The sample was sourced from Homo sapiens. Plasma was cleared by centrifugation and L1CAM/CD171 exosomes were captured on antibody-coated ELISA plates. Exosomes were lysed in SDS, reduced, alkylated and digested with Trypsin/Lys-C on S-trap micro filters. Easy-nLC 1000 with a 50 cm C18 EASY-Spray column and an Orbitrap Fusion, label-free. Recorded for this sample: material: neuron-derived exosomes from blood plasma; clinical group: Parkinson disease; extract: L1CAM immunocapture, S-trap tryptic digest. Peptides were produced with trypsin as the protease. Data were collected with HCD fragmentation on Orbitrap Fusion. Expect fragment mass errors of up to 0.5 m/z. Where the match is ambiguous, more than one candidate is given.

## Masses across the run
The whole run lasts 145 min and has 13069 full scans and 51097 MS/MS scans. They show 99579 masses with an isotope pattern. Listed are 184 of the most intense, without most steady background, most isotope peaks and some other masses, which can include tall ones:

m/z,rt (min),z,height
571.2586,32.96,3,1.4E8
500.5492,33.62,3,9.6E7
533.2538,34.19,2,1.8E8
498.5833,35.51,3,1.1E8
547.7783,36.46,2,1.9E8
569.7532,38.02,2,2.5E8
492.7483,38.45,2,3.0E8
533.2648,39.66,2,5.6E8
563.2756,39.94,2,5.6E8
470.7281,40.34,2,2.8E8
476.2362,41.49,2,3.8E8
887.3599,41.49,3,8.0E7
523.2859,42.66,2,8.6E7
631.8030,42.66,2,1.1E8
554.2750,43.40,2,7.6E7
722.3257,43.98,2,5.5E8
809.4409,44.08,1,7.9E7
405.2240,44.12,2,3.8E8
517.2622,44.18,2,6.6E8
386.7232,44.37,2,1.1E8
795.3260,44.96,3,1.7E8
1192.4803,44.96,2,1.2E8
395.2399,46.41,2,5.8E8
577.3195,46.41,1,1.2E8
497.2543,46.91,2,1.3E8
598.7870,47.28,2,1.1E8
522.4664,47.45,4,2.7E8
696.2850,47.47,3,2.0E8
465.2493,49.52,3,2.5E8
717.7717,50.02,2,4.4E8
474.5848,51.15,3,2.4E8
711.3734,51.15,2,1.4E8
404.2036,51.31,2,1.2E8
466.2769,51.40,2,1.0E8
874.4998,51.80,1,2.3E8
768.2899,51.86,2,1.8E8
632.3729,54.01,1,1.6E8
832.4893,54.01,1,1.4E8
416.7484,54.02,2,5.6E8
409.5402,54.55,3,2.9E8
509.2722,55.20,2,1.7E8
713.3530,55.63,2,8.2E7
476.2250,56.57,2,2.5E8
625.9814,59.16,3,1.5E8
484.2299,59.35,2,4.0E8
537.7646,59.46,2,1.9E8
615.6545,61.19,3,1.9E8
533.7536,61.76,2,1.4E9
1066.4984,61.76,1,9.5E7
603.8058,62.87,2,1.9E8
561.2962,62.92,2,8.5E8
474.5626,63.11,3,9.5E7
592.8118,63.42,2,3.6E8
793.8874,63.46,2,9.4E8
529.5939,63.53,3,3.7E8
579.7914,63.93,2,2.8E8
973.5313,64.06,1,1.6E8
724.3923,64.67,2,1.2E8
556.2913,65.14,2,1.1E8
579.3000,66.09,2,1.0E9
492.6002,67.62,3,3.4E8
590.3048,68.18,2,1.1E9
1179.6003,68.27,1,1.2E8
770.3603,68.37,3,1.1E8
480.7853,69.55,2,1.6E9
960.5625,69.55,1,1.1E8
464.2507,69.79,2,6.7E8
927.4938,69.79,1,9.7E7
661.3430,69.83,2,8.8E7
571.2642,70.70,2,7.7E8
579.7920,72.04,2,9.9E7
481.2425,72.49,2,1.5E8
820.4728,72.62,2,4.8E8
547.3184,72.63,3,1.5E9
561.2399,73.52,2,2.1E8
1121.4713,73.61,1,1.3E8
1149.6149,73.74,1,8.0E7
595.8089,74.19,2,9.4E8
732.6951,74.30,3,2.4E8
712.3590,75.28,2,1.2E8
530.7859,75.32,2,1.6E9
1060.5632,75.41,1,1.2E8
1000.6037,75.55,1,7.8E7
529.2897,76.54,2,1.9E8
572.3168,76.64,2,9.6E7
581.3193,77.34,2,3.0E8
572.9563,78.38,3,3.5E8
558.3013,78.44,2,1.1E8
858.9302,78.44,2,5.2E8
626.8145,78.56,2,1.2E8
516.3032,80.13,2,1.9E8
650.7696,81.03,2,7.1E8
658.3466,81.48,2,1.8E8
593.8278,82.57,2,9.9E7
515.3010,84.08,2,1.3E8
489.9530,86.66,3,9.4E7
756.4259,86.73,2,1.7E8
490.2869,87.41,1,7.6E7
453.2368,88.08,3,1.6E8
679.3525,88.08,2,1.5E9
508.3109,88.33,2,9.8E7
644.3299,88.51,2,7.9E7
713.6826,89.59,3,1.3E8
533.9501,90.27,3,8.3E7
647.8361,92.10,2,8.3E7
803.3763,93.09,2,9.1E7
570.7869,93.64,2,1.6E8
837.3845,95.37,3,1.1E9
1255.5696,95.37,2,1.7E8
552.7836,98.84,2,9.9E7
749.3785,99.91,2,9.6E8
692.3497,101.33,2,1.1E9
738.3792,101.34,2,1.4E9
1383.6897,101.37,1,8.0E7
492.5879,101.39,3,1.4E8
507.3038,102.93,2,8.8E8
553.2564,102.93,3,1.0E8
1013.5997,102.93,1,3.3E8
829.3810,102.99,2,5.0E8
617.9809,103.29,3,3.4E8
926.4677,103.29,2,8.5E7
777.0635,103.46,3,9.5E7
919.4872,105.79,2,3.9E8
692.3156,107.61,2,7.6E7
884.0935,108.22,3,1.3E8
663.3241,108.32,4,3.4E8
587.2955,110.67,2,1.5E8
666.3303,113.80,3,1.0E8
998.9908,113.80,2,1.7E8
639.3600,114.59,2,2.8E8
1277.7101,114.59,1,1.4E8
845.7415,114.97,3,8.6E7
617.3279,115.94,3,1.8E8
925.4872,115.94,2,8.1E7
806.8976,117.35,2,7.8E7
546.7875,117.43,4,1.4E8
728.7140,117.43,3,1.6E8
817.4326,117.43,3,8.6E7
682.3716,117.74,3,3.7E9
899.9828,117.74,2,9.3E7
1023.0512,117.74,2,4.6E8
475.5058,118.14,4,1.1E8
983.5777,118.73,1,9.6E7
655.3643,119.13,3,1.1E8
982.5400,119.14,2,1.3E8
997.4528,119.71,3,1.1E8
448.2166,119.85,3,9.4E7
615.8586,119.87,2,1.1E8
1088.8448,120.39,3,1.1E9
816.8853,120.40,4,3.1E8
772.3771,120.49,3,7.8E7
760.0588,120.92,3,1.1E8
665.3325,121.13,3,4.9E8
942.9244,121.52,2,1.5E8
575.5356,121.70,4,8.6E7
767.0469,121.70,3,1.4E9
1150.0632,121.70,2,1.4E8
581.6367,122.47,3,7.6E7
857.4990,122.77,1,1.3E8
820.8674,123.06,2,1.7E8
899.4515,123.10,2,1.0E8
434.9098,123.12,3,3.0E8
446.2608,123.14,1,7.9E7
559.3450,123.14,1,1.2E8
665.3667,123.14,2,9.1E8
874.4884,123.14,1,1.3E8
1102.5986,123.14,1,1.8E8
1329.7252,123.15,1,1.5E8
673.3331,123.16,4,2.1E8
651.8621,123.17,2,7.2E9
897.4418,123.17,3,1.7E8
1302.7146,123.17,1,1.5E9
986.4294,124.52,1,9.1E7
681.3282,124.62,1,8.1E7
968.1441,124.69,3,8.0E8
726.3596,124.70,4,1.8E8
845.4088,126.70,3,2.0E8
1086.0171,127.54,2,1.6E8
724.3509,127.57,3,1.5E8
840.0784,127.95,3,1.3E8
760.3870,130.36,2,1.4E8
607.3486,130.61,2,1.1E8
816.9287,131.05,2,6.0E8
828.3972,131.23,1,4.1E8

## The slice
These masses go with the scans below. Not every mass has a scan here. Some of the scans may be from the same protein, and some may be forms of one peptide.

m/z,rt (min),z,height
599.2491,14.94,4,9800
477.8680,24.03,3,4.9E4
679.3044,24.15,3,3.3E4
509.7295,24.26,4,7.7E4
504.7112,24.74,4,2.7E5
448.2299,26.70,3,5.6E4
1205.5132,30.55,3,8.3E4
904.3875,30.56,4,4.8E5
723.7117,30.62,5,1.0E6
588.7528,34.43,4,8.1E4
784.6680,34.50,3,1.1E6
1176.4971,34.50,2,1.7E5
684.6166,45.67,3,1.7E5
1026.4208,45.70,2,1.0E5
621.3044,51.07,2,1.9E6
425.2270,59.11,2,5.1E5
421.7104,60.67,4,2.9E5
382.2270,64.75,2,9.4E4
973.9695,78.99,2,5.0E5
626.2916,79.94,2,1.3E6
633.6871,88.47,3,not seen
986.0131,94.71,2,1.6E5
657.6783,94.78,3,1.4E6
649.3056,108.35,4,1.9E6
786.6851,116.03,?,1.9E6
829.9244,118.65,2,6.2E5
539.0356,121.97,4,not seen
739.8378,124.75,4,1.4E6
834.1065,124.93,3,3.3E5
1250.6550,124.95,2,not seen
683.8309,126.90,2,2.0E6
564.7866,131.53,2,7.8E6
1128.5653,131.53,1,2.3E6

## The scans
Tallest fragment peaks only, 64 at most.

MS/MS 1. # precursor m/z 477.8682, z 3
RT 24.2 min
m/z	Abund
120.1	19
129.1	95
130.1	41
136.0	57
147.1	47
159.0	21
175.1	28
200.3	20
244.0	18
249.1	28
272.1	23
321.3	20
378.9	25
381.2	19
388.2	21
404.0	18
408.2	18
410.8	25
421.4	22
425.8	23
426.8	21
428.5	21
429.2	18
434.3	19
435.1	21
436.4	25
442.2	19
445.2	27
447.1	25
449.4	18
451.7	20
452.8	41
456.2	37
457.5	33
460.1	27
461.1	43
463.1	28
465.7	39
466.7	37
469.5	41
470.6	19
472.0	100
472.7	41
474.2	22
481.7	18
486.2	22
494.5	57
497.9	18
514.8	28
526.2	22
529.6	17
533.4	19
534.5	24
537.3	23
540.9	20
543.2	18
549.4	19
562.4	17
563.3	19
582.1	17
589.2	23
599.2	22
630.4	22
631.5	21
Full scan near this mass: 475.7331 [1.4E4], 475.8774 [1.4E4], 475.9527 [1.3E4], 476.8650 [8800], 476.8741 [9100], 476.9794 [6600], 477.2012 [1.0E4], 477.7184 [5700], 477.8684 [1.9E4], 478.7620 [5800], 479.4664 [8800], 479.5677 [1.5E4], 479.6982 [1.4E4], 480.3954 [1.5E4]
Possible sequences:
1. EGEEHGYSSGHSR - confident, 98%
Annotated peaks: 136.0 (Y immonium); 175.1 (y1); 425.8 (y8++); 445.2 (b4 or b8++); 456.2 (y4); 472.0 (p-H2O+++); 494.5 (y9++); 543.2 (y5); 582.1 (b5); 630.4 (y6)

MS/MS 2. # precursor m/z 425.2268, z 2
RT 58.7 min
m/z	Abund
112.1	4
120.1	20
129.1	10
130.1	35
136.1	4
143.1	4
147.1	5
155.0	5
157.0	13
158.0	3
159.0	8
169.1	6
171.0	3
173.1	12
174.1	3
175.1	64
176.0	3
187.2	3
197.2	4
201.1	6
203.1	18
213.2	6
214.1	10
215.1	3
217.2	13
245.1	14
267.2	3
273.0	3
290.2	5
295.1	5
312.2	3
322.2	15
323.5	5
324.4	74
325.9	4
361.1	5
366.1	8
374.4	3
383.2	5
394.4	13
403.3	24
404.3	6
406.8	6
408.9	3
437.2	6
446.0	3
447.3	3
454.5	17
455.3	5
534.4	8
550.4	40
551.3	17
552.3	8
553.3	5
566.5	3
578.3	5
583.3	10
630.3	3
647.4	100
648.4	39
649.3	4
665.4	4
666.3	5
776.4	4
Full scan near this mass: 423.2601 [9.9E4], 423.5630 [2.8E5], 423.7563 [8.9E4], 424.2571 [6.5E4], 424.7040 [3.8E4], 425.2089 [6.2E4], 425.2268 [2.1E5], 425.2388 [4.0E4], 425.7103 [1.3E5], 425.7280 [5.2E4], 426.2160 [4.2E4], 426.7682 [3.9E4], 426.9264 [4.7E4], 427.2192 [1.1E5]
Possible sequences:
1. TTPFLDR - confident, 99%
Annotated peaks: 120.1 (F immonium); 157.0 (y1-H2O); 175.1 (y1 or a2); 203.1 (b2); 290.2 (y2); 324.4 (y5++); 403.3 (y3); 404.3 (y3 13C); 550.4 (y4); 551.3 (y4 13C); 630.3 (y5-NH3); 647.4 (y5); 648.4 (y5 13C)

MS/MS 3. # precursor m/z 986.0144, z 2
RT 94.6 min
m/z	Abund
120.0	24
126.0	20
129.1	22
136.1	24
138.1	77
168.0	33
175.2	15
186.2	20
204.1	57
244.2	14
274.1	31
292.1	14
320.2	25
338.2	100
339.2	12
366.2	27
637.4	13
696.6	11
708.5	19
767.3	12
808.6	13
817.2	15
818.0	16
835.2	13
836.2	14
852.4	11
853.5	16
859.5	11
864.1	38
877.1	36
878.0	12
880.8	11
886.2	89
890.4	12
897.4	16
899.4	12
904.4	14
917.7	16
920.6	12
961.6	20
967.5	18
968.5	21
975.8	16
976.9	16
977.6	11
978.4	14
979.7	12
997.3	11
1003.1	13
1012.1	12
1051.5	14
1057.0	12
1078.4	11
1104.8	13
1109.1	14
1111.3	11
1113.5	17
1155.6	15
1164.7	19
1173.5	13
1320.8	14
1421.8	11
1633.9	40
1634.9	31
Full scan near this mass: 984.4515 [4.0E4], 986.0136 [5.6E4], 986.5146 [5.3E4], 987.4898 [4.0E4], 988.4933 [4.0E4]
Possible sequences:
1. SIHPDTGVITTTTPFLDR - probable, 90%
Annotated peaks: 120.0 (F immonium); 175.2 (y1); 320.2 (b3-H2O); 338.2 (b3); 708.5 (b7); 877.1 (y16-H2O++); 886.2 (y16++); 920.6 (b9); 1051.5 (y9); 1164.7 (y10); 1320.8 (y12); 1421.8 (y13 or b14); 1633.9 (y15); 1634.9 (y15 13C)

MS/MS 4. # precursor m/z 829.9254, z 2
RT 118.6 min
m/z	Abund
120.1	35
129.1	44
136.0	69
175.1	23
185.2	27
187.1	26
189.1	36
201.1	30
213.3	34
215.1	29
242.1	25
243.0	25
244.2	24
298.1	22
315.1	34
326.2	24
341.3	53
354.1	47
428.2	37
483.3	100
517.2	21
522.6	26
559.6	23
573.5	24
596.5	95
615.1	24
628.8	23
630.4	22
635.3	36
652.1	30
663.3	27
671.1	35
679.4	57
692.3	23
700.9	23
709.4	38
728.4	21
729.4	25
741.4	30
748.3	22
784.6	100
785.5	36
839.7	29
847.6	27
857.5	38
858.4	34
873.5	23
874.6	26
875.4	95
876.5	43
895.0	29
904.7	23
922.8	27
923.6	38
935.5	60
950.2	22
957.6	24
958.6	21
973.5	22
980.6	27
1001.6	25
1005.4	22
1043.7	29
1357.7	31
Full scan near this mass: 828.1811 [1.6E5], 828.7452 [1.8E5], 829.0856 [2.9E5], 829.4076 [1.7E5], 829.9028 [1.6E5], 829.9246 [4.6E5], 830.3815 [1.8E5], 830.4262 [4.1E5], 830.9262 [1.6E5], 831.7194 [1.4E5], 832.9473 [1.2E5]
Possible sequences:
1. VIQSQDGFPAGQELLG - confident, 99%
Annotated peaks: 120.1 (F immonium); 185.2 (a2); 189.1 (y2); 213.3 (b2); 341.3 (b3); 428.2 (b4); 671.1 (b6); 728.4 (b7); 784.6 (y8); 785.5 (y8 13C); 857.5 (b8-H2O); 875.4 (b8); 876.5 (b8 13C); 1043.7 (b10); 1357.7 (b13)

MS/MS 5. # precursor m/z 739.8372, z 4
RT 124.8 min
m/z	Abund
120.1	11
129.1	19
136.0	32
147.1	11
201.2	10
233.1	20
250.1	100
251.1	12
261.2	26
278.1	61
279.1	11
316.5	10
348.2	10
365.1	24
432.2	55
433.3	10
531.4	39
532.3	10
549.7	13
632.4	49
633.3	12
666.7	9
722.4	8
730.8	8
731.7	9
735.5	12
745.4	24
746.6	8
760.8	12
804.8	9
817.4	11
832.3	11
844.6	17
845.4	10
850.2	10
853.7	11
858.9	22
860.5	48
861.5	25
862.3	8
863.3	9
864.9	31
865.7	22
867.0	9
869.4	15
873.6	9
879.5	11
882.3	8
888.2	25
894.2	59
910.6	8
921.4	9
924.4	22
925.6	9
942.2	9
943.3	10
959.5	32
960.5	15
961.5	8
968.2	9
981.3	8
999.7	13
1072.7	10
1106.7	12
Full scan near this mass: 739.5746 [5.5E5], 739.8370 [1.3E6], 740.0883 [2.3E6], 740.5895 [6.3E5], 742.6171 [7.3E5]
Possible sequences: no peptide assigned

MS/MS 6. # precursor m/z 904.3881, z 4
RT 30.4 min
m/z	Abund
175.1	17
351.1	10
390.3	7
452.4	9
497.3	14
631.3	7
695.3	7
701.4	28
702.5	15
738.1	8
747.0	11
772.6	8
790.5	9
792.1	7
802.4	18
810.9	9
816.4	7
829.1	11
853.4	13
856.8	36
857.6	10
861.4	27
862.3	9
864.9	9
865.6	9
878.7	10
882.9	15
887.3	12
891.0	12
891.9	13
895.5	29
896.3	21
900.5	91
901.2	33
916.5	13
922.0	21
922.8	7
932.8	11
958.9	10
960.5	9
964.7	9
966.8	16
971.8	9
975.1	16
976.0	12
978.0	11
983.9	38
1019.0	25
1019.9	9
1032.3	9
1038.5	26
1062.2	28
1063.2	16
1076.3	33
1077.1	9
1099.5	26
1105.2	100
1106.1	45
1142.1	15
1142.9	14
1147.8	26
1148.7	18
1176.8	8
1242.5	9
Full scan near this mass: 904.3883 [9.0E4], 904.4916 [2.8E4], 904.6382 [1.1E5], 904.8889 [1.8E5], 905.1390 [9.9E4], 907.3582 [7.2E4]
Possible sequences:
1. SSQSNYGQHGSGSSQSSGYGQHGSSSGQTTGFGQHR - confident, 99%
Annotated peaks: 175.1 (y1 or b2); 390.3 (b4); 452.4 (y8++); 497.3 (y4); 631.3 (y18+++); 701.4 (y6); 702.5 (y6 13C); 747.0 (b15++); 772.6 (y15++); 790.5 (b16++); 802.4 (y7); 853.4 (b18-H2O++); 922.0 (y28+++); 964.7 (y29+++); 975.1 (y19++); 983.9 (y30+++); 1062.2 (y21++); 1076.3 (y32+++); 1105.2 (b22++); 1147.8 (y34+++ or b35+++); 1176.8 (y35+++ or b24++)

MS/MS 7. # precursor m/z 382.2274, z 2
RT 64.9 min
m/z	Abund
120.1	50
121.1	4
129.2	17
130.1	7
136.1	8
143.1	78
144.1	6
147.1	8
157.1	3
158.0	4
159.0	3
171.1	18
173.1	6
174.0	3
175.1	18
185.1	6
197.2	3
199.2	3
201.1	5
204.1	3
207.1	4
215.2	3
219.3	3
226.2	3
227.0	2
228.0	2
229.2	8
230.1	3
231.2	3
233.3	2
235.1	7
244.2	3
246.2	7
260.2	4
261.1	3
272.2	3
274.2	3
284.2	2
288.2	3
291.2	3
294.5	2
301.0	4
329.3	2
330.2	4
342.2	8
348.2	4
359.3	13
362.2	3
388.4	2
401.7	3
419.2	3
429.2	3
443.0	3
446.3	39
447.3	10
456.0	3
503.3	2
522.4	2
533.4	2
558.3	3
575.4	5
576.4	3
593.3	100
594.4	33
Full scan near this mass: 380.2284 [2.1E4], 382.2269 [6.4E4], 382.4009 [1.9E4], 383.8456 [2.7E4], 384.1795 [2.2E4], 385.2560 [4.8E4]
Possible sequences:
1. AVFSLAR - probable, 95%
Annotated peaks: 120.1 (F immonium); 143.1 (a2); 157.1 (y1-H2O); 171.1 (b2); 175.1 (y1); 229.2 (y2-NH3); 246.2 (y2); 342.2 (y3-NH3); 359.3 (y3); 446.3 (y4); 447.3 (y4 13C); 593.3 (y5); 594.4 (y5 13C)

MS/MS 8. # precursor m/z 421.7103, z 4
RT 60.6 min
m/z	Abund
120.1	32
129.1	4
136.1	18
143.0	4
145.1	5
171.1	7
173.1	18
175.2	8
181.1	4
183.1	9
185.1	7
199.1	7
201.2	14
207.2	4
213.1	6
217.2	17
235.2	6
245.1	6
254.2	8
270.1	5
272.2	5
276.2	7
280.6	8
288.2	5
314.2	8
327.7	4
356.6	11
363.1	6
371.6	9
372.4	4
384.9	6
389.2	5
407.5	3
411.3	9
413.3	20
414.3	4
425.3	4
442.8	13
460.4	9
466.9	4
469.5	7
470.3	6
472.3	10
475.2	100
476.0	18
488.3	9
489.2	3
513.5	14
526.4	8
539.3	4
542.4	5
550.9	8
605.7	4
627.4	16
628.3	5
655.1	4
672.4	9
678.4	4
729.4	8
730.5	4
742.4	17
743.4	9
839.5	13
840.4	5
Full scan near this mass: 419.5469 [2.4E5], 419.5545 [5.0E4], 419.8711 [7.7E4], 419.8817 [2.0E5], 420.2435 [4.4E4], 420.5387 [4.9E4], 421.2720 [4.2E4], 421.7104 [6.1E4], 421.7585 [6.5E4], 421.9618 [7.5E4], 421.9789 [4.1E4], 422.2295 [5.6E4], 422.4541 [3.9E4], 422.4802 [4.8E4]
Possible sequences:
1. VTATDLDEPDTLHTR - confident, 99%
Annotated peaks: 173.1 (a2); 175.2 (y1); 183.1 (b2-H2O); 201.2 (b2); 207.2 (y3++); 254.2 (b3-H2O); 272.2 (b3); 276.2 (y2); 314.2 (y5++); 411.3 (y7-H2O++); 413.3 (y3); 488.3 (b5); 489.2 (b5 13C); 526.4 (y4); 542.4 (y9++); 627.4 (y5); 628.3 (y5 13C); 742.4 (y6); 743.4 (y6 13C); 839.5 (y7); 840.4 (y7 13C)

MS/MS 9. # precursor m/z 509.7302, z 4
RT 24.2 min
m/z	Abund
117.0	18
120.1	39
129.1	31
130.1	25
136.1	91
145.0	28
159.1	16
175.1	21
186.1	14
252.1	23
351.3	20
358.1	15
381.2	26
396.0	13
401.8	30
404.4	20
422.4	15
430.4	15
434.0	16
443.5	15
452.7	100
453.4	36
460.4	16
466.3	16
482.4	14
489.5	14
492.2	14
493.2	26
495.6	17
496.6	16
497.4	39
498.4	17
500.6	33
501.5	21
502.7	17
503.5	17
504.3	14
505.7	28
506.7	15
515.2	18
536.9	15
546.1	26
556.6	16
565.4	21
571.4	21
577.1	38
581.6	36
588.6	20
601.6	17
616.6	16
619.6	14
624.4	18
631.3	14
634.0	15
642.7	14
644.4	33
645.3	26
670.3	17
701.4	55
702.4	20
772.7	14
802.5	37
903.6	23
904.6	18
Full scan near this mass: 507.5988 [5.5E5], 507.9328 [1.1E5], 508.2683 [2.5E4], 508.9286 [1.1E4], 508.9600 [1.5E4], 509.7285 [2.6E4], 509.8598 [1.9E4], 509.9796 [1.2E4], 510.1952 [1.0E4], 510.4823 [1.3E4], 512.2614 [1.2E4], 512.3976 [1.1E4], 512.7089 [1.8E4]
Against scan 6, this peptide measures about 1578.63 Da lighter. The peaks in common include scan 6's y4, y6, y7 and y15++.
Possible sequences:
1. SGYGQHGSSSGQTTGFGQHR - confident, 99%
Annotated peaks: 120.1 (F immonium); 136.1 (Y immonium); 175.1 (y1); 351.3 (y6++); 401.8 (y7++); 493.2 (b5); 497.4 (y4); 498.4 (y4 13C); 577.1 (y17+++); 588.6 (y11++); 644.4 (y5); 670.3 (b7-NH3); 701.4 (y6); 702.4 (y6 13C); 772.7 (y15++); 802.5 (y7); 903.6 (y8)

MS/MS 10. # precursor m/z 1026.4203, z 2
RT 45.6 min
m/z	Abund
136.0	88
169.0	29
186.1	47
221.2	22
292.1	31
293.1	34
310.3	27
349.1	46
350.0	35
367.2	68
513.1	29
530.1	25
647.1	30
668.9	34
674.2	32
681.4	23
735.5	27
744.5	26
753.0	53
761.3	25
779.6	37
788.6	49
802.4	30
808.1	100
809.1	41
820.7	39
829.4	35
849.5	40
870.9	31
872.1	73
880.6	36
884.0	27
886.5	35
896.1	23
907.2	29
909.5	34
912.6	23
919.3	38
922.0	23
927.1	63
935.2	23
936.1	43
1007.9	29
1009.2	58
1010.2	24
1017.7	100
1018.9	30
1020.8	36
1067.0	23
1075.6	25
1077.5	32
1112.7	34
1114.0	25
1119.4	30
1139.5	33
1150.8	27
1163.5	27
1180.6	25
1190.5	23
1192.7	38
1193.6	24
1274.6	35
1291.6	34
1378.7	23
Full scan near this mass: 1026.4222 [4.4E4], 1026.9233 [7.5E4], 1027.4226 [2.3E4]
Possible sequences:
1. QSSYGQHGSGSSQSSGYGQY - probable, 90%
Annotated peaks: 136.0 (Y immonium); 292.1 (y2-H2O); 310.3 (y2); 349.1 (y3-H2O); 367.2 (y3); 513.1 (y4-NH3); 530.1 (y4); 674.2 (y6); 761.3 (y7); 936.1 (b19++); 1017.7 (p-H2O++); 1163.5 (b12); 1190.5 (y12-NH3); 1291.6 (b13); 1378.7 (b14)

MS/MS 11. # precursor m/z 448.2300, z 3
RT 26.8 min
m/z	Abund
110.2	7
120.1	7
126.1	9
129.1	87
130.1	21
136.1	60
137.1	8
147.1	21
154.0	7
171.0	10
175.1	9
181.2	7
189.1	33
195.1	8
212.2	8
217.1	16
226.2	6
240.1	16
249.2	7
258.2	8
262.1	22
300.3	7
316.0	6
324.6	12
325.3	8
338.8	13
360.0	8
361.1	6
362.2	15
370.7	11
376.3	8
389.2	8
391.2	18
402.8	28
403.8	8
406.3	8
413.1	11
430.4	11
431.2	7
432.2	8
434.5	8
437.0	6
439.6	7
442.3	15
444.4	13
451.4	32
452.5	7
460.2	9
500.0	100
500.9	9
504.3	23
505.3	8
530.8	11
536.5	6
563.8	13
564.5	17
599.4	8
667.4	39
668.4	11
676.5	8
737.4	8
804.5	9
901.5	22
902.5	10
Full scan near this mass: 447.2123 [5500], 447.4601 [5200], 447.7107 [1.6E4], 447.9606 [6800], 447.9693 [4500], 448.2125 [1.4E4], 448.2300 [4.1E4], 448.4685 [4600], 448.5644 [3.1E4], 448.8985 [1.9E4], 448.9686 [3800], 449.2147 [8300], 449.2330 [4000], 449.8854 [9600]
Possible sequences:
1. SEKPPHYLESR - confident, 99%
Annotated peaks: 110.2 (H immonium); 136.1 (Y immonium); 175.1 (y1); 189.1 (a2); 217.1 (b2); 262.1 (y2); 338.8 (b6++); 391.2 (y3); 402.8 (y6++); 451.4 (y7++); 500.0 (y8++); 504.3 (y4); 505.3 (y4 13C); 563.8 (y9++); 667.4 (y5); 668.4 (y5 13C); 676.5 (b6); 804.5 (y6); 901.5 (y7); 902.5 (y7 13C)

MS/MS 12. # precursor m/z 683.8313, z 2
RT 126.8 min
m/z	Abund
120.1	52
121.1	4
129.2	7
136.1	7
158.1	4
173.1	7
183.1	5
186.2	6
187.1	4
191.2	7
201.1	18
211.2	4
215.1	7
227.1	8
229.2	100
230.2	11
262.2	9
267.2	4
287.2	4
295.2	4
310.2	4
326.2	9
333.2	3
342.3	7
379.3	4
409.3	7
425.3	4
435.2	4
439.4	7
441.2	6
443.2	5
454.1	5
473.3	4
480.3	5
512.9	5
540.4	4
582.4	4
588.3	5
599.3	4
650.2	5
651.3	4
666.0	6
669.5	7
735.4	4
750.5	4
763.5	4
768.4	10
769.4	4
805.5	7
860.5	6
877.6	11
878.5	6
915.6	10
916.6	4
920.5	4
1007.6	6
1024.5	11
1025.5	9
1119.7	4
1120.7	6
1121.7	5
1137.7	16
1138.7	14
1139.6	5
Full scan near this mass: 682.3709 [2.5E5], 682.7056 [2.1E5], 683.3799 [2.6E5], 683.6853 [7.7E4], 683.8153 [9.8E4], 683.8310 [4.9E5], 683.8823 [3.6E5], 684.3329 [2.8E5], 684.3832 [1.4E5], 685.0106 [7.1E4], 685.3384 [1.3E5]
Possible sequences:
1. EVVDPEVFFNAT - confident, 99%
Annotated peaks: 173.1 (y2-H2O); 191.2 (y2); 201.1 (a2); 211.2 (b2-H2O); 229.2 (b2); 287.2 (y3-H2O); 310.2 (b3-H2O); 425.3 (b4-H2O); 435.2 (y4-NH3); 540.4 (b5); 582.4 (y5-NH3); 599.3 (y5); 669.5 (b6); 750.5 (b7-H2O); 768.4 (b7); 769.4 (b7 13C); 915.6 (b8); 916.6 (b8 13C); 1120.7 (y10-H2O); 1138.7 (y10); 1139.6 (y10 13C)

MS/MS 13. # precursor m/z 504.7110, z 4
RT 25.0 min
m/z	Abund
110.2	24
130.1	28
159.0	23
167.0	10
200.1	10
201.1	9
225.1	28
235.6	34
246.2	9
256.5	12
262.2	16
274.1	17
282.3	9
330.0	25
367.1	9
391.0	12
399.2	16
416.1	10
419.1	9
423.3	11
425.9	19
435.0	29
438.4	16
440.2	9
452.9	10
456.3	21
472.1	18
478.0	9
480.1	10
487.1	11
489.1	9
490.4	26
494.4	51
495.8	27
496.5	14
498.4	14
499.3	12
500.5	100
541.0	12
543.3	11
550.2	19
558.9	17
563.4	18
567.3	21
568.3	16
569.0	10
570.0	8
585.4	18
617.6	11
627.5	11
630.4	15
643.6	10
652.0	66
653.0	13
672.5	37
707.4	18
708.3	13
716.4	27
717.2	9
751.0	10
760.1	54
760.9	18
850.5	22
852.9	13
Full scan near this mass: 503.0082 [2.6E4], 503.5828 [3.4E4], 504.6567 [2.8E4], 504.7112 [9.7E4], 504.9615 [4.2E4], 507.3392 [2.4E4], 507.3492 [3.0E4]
Against scan 1, this peptide measures about 584.23 Da heavier. Recurring here: scan 1's y4, y5, y6 and y9++.
Possible sequences:
1. HSSWSEGEEHGYSSGHSR - confident, 99%
Annotated peaks: 110.2 (H immonium); 159.0 (W immonium); 225.1 (b2); 262.2 (y2); 399.2 (y3); 456.3 (y4); 494.4 (y9++); 500.5 (p-H2O++++); 543.3 (y5); 558.9 (y10++); 585.4 (b5); 630.4 (y6); 652.0 (y12++); 716.4 (y13++); 760.1 (y14++); 850.5 (y8); 852.9 (y15++)

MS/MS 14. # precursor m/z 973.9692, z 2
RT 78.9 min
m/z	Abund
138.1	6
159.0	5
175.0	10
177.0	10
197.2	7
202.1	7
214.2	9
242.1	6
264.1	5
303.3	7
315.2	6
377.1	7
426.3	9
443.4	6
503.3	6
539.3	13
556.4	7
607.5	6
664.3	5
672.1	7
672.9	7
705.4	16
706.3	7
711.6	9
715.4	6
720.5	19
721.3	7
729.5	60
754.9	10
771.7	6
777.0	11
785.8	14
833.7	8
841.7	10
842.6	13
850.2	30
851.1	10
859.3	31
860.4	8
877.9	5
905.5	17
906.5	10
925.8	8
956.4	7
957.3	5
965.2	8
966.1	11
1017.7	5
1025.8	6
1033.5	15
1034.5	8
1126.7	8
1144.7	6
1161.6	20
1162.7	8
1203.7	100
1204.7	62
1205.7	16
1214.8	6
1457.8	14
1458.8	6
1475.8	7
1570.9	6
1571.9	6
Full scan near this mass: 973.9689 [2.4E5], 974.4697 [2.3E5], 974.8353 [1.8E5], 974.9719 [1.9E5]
Possible sequences:
1. LLTSHTGNTSNSEDILSSA - confident, 99%
Annotated peaks: 159.0 (y2-H2O); 177.0 (y2); 264.1 (y3); 377.1 (y4); 729.5 (b14++); 785.8 (b15++); 842.6 (b16++); 965.2 (p-H2O++); 1126.7 (b11); 1457.8 (b14); 1458.8 (b14 13C); 1570.9 (b15); 1571.9 (b15 13C)

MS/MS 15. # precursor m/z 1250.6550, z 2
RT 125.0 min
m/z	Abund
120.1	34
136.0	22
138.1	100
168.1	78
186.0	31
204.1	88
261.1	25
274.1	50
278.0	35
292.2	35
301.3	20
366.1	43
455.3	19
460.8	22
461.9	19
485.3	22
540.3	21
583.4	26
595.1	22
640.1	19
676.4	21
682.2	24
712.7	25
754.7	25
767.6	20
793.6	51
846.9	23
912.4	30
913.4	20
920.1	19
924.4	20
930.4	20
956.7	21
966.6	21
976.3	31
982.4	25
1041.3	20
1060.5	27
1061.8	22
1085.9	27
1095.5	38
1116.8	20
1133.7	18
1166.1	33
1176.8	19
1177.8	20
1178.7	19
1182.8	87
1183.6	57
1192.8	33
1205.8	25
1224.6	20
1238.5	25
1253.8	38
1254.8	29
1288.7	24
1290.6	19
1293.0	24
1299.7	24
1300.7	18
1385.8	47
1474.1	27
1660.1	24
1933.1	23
Possible sequences:
1. ALYGYATTADGYAPEYPLPLIIK - probable, 90%
Annotated peaks: 136.0 (Y immonium); 540.3 (a5); 583.4 (y5); 793.6 (y7); 912.4 (b9); 913.4 (b9 13C); 956.7 (y8); 1085.9 (y9); 1182.8 (y10); 1183.6 (y10 13C); 1253.8 (y11); 1254.8 (y11 13C); 1290.6 (a13); 1474.1 (y13); 1660.1 (y15); 1933.1 (y18)

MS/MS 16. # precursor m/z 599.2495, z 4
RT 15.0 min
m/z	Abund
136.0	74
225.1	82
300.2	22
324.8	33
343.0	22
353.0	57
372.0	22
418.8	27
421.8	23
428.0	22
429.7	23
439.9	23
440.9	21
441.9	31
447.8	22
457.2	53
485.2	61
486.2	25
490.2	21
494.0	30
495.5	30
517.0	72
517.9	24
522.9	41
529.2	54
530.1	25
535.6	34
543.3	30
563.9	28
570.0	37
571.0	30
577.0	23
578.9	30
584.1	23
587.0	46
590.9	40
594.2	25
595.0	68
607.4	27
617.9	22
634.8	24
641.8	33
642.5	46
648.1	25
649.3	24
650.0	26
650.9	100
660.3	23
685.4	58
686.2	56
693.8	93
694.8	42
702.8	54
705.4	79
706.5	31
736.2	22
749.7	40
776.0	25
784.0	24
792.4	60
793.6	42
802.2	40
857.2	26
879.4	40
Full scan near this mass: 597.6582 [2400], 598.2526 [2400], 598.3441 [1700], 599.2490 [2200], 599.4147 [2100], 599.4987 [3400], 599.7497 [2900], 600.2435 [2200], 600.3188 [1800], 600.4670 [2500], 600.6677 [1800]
Possible sequences:
1. SHQSSYGQHGSGSSQSSGYGQHGS - confident, 99%
Annotated peaks: 136.0 (Y immonium); 225.1 (b2); 300.2 (y3); 353.0 (b3); 428.0 (y4); 485.2 (y5); 486.2 (y5 13C); 578.9 (b11++); 595.0 (p-H2O++++); 607.4 (b12++); 648.1 (y6); 650.9 (b13++); 705.4 (y7); 706.5 (y7 13C); 792.4 (y8); 802.2 (b16++); 879.4 (y9)

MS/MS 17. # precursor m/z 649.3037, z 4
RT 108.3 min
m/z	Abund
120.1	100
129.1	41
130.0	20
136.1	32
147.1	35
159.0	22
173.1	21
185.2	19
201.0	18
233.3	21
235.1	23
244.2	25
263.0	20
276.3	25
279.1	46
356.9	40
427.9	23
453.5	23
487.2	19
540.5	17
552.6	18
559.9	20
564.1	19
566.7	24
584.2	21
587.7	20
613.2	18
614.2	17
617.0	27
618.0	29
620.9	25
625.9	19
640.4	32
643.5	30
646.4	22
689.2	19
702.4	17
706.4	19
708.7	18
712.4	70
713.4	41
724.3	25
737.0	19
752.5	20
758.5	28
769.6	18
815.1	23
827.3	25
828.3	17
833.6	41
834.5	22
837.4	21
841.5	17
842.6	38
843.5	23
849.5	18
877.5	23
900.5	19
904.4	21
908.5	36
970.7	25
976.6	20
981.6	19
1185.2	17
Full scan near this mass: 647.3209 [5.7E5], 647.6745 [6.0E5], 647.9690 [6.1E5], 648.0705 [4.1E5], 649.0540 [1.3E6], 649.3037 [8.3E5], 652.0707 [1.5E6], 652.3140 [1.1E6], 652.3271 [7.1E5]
Possible sequences: unidentified

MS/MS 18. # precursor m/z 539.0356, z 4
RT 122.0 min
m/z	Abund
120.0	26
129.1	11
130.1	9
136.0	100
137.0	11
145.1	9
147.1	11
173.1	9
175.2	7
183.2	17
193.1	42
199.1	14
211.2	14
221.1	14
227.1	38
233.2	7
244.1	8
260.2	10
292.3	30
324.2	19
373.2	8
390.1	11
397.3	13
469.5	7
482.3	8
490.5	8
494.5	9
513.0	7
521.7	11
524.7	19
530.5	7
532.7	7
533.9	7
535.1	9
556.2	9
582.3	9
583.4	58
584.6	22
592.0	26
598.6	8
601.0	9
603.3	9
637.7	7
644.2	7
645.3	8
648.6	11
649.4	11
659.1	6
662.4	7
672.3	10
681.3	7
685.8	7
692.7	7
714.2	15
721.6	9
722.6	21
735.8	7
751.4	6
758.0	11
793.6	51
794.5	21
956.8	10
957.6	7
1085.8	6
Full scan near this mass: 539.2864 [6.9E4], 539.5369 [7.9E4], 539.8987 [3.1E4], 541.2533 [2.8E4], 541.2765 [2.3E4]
Against scan 15, the neutral mass is about 347.18 Da lighter. The peaks in common include that scan's y5, y7, y8 and y9.
Possible sequences:
1. GYATTADGYAPEYPLPLIIK - confident, 99%
Annotated peaks: 129.1 (y1-H2O); 136.0 (Y immonium); 147.1 (y1); 193.1 (a2); 221.1 (b2); 260.2 (y2); 292.3 (b3 or y5++); 373.2 (y3); 397.3 (y7++); 469.5 (y4-NH3); 583.4 (y5); 584.6 (y5 13C); 592.0 (y10++); 662.4 (b7-H2O); 793.6 (y7); 794.5 (y7 13C); 956.8 (y8); 957.6 (y8 13C); 1085.8 (y9)

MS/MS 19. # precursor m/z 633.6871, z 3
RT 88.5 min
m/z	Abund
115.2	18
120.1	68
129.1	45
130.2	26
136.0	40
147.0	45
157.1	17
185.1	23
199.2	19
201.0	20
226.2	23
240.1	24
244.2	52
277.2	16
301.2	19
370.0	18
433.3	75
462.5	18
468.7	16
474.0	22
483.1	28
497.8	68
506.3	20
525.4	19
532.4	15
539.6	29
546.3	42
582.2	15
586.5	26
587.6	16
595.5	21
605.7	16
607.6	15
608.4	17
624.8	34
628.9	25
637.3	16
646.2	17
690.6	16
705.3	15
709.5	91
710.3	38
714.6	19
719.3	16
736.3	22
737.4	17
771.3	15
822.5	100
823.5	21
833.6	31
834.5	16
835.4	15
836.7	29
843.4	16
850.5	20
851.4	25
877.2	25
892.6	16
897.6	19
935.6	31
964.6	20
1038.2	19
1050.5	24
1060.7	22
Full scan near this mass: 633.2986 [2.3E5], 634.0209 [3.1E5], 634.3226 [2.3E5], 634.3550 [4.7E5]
Possible sequences:
1. QKPGQSPQLLIYLGSNR - confident, 99%
Annotated peaks: 129.1 (b2++); 136.0 (Y immonium); 157.1 (y1-H2O); 240.1 (b2-NH3); 433.3 (y4); 468.7 (y8++); 474.0 (b9-H2O++); 483.1 (b9++); 539.6 (b10++); 546.3 (y5); 608.4 (b6-H2O); 637.3 (y11++); 709.5 (y6); 710.3 (y6 13C); 822.5 (y7); 823.5 (y7 13C); 851.4 (b8); 935.6 (y8); 964.6 (b9)

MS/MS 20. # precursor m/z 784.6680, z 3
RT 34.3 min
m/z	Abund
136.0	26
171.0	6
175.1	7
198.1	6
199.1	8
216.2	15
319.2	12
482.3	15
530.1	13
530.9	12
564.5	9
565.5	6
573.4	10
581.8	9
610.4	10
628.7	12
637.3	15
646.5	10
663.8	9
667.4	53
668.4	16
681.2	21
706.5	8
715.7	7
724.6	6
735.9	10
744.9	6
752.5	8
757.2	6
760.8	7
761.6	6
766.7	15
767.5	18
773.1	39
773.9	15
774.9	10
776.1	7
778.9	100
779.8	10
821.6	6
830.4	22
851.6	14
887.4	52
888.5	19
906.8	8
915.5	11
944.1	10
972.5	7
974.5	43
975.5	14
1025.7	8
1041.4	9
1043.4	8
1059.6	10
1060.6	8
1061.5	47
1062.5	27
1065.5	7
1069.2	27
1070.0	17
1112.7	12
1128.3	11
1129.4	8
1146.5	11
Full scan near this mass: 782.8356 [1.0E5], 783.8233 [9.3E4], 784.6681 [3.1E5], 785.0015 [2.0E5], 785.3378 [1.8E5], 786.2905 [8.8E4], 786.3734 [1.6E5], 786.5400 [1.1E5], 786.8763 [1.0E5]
Compared with scan 10, the neutral mass is about 300.16 Da heavier. Moved by the same mass: scan 10's y2 to 610.4 (y5 here), y3 to 667.4 (y6 here), y4 to 830.4 (y7 here), y6 to 974.5 (y9 here), y7 to 1061.5 (y10 here).
Possible sequences:
1. QSSYGQHGSGSSQSSGYGQYGSR - confident, 99%
Annotated peaks: 175.1 (y1); 198.1 (b2-H2O); 199.1 (b2-NH3); 216.2 (b2); 319.2 (y3); 482.3 (y4); 573.4 (b12-H2O++); 610.4 (y5); 637.3 (b13-H2O++); 646.5 (b13++); 667.4 (y6); 668.4 (y6 13C); 778.9 (p-H2O+++); 830.4 (y7); 851.6 (y17++); 887.4 (y8); 888.5 (y8 13C); 915.5 (y18++); 944.1 (y19++); 972.5 (b10-NH3); 974.5 (y9); 975.5 (y9 13C); 1025.7 (y20++); 1061.5 (y10); 1062.5 (y10 13C); 1069.2 (y21++); 1112.7 (y22++); 1146.5 (b12-NH3)

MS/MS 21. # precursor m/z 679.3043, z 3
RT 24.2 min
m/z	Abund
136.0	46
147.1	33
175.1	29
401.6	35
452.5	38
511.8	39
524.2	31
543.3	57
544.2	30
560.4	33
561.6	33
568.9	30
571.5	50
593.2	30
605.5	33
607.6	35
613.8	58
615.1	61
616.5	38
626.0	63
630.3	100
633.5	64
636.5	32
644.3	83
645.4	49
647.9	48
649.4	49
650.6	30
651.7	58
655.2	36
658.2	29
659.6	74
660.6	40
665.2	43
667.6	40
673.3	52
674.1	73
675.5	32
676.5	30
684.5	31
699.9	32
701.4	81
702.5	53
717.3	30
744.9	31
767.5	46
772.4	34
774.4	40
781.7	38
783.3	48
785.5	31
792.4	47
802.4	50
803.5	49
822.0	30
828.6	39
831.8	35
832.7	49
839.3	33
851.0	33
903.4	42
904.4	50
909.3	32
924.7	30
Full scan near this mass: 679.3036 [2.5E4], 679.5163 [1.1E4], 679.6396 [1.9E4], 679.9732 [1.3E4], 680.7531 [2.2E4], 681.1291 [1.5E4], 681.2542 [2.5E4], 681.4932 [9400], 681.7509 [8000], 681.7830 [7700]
The same neutral mass as scan 9, at another charge and at about the same time. The peaks in common include scan 9's y1, y5, y6, y7, y8 and y15++.
Possible sequences:
1. SGYGQHGSSSGQTTGFGQHR - probable, 90%
Annotated peaks: 136.0 (Y immonium); 175.1 (y1); 630.3 (b6); 644.3 (y5); 675.5 (y13++); 701.4 (y6); 772.4 (y15++); 774.4 (b8); 802.4 (y7); 903.4 (y8)

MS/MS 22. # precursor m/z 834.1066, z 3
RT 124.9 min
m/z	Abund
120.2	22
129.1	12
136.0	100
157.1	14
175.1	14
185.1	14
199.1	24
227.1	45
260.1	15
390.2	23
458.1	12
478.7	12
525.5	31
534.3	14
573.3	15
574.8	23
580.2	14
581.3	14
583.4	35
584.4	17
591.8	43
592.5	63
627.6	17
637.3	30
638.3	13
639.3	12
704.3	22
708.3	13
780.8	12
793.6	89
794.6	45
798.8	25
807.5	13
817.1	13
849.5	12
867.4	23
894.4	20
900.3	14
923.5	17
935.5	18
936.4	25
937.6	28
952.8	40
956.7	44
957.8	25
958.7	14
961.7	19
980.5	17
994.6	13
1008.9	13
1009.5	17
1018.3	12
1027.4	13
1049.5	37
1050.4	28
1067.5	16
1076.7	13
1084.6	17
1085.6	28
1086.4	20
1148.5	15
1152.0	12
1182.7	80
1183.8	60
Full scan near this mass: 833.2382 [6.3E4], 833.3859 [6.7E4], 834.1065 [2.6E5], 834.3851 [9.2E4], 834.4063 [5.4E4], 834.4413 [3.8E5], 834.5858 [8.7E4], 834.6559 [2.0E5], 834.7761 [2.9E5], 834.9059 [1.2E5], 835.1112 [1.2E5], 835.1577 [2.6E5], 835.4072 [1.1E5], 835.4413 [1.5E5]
The same neutral mass as scan 15, at another charge and at about the same time. Recurring here: scan 15's y5, y7, y8, y9 and y10.
Possible sequences:
1. ALYGYATTADGYAPEYPLPLIIK - confident, 99%
Annotated peaks: 129.1 (y1-H2O); 136.0 (Y immonium); 157.1 (a2); 185.1 (b2); 260.1 (y2); 583.4 (y5); 584.4 (y5 13C); 591.8 (y10++); 627.6 (y11++); 708.3 (b14++); 793.6 (y7); 794.6 (y7 13C); 956.7 (y8); 957.8 (y8 13C); 1009.5 (b10-H2O); 1027.4 (b10); 1084.6 (b11); 1085.6 (y9); 1182.7 (y10); 1183.8 (y10 13C)

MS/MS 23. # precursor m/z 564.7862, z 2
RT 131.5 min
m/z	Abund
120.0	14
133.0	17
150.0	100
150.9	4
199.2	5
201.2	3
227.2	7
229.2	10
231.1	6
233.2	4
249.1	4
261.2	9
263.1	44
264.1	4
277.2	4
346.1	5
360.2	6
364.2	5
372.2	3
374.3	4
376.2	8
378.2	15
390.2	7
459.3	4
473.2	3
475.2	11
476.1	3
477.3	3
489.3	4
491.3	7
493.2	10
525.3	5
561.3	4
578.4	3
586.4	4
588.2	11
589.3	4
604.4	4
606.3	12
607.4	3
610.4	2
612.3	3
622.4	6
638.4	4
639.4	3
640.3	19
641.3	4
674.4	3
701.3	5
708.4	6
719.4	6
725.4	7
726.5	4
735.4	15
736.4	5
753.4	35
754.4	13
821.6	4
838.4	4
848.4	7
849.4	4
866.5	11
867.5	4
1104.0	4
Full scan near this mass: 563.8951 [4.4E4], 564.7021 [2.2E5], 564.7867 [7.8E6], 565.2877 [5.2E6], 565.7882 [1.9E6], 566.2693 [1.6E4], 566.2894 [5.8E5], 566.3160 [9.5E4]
Possible sequences:
1. LDFTEFLLM - confident, 98%
Annotated peaks: 120.0 (F immonium); 133.0 (y1-NH3); 150.0 (y1); 201.2 (a2); 229.2 (b2); 263.1 (y2); 459.3 (b4-H2O); 477.3 (b4); 578.4 (a5); 588.2 (b5-H2O); 589.3 (b5-H2O 13C); 606.3 (b5); 607.4 (b5 13C); 725.4 (a6); 735.4 (b6-H2O or y6-H2O); 753.4 (y6); 754.4 (y6 13C); 848.4 (b7-H2O); 849.4 (b7-H2O 13C); 866.5 (b7); 867.5 (b7 13C)

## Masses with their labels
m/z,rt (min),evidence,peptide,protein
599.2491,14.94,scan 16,SHQSSYGQHGSGSSQSSGYGQHGS,"FLG2, a contaminant"
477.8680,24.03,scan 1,EGEEHGYSSGHSR,"FLG2, a contaminant"
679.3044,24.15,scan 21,SGYGQHGSSSGQTTGFGQHR,"FLG2, a contaminant"
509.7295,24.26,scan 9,SGYGQHGSSSGQTTGFGQHR,"FLG2, a contaminant"
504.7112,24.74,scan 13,HSSWSEGEEHGYSSGHSR,"FLG2, a contaminant"
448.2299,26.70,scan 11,SEKPPHYLESR,IDE
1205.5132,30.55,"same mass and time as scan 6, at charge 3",SSQSNYGQHGSGSSQSSGYGQHGSSSGQTTGFGQHR,"FLG2, a contaminant"
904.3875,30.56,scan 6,SSQSNYGQHGSGSSQSSGYGQHGSSSGQTTGFGQHR,"FLG2, a contaminant"
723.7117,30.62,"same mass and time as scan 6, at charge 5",SSQSNYGQHGSGSSQSSGYGQHGSSSGQTTGFGQHR,"FLG2, a contaminant"
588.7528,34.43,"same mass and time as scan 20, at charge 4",QSSYGQHGSGSSQSSGYGQYGSR,"FLG2, a contaminant"
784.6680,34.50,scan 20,QSSYGQHGSGSSQSSGYGQYGSR,"FLG2, a contaminant"
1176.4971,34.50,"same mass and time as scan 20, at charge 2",QSSYGQHGSGSSQSSGYGQYGSR,"FLG2, a contaminant"
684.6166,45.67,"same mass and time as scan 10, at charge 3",QSSYGQHGSGSSQSSGYGQY,"FLG2, a contaminant"
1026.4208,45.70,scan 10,QSSYGQHGSGSSQSSGYGQY,"FLG2, a contaminant"
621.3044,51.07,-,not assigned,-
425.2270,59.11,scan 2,TTPFLDR,"DSC1, a contaminant"
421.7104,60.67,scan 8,VTATDLDEPDTLHTR,"DSC1, a contaminant"
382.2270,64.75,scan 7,AVFSLAR,TGM5
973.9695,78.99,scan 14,LLTSHTGNTSNSEDILSSA,PKP1
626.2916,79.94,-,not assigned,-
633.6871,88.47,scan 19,QKPGQSPQLLIYLGSNR,IGKV2D-28
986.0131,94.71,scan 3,SIHPDTGVITTTTPFLDR,"DSC1, a contaminant"
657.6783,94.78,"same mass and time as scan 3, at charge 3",SIHPDTGVITTTTPFLDR,"DSC1, a contaminant"
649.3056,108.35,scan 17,not assigned,-
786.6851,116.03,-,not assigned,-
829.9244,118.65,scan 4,VIQSQDGFPAGQELLG,"DSC1, a contaminant"
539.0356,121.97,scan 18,GYATTADGYAPEYPLPLIIK,"DSC1, a contaminant"
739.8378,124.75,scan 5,not assigned,-
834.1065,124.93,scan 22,ALYGYATTADGYAPEYPLPLIIK,"DSC1, a contaminant"
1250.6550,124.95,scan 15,ALYGYATTADGYAPEYPLPLIIK,"DSC1, a contaminant"
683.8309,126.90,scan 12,EVVDPEVFFNAT,PKP1
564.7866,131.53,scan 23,LDFTEFLLM,"FLG2 (or a close relative), a contaminant"
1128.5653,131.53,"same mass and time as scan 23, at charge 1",LDFTEFLLM,"FLG2 (or a close relative), a contaminant"

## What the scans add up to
- Scans 1, 6, 9, 10, 13, 16, 20, 21 and 23: 8 peptides of Filaggrin-2 (FLG2, Q5D862), a common contaminant. These scans cover residues 69-77, 131-148, 540-562, 840-863 and 994-1029 of its 2391 residues. 1 of the peptides could also come from a close relative.
- Scans 2, 3, 4, 8, 15, 18 and 22: 6 peptides of Desmocollin-1 (DSC1, Q08554), a common contaminant. These scans cover residues 209-231, 264-278, 295-312 and 477-492 of its 894 residues.
- Scans 12 and 14: 2 peptides of Plakophilin-1 (PKP1, Q13835). These scans cover residues 396-407 and 643-661 of its 747 residues.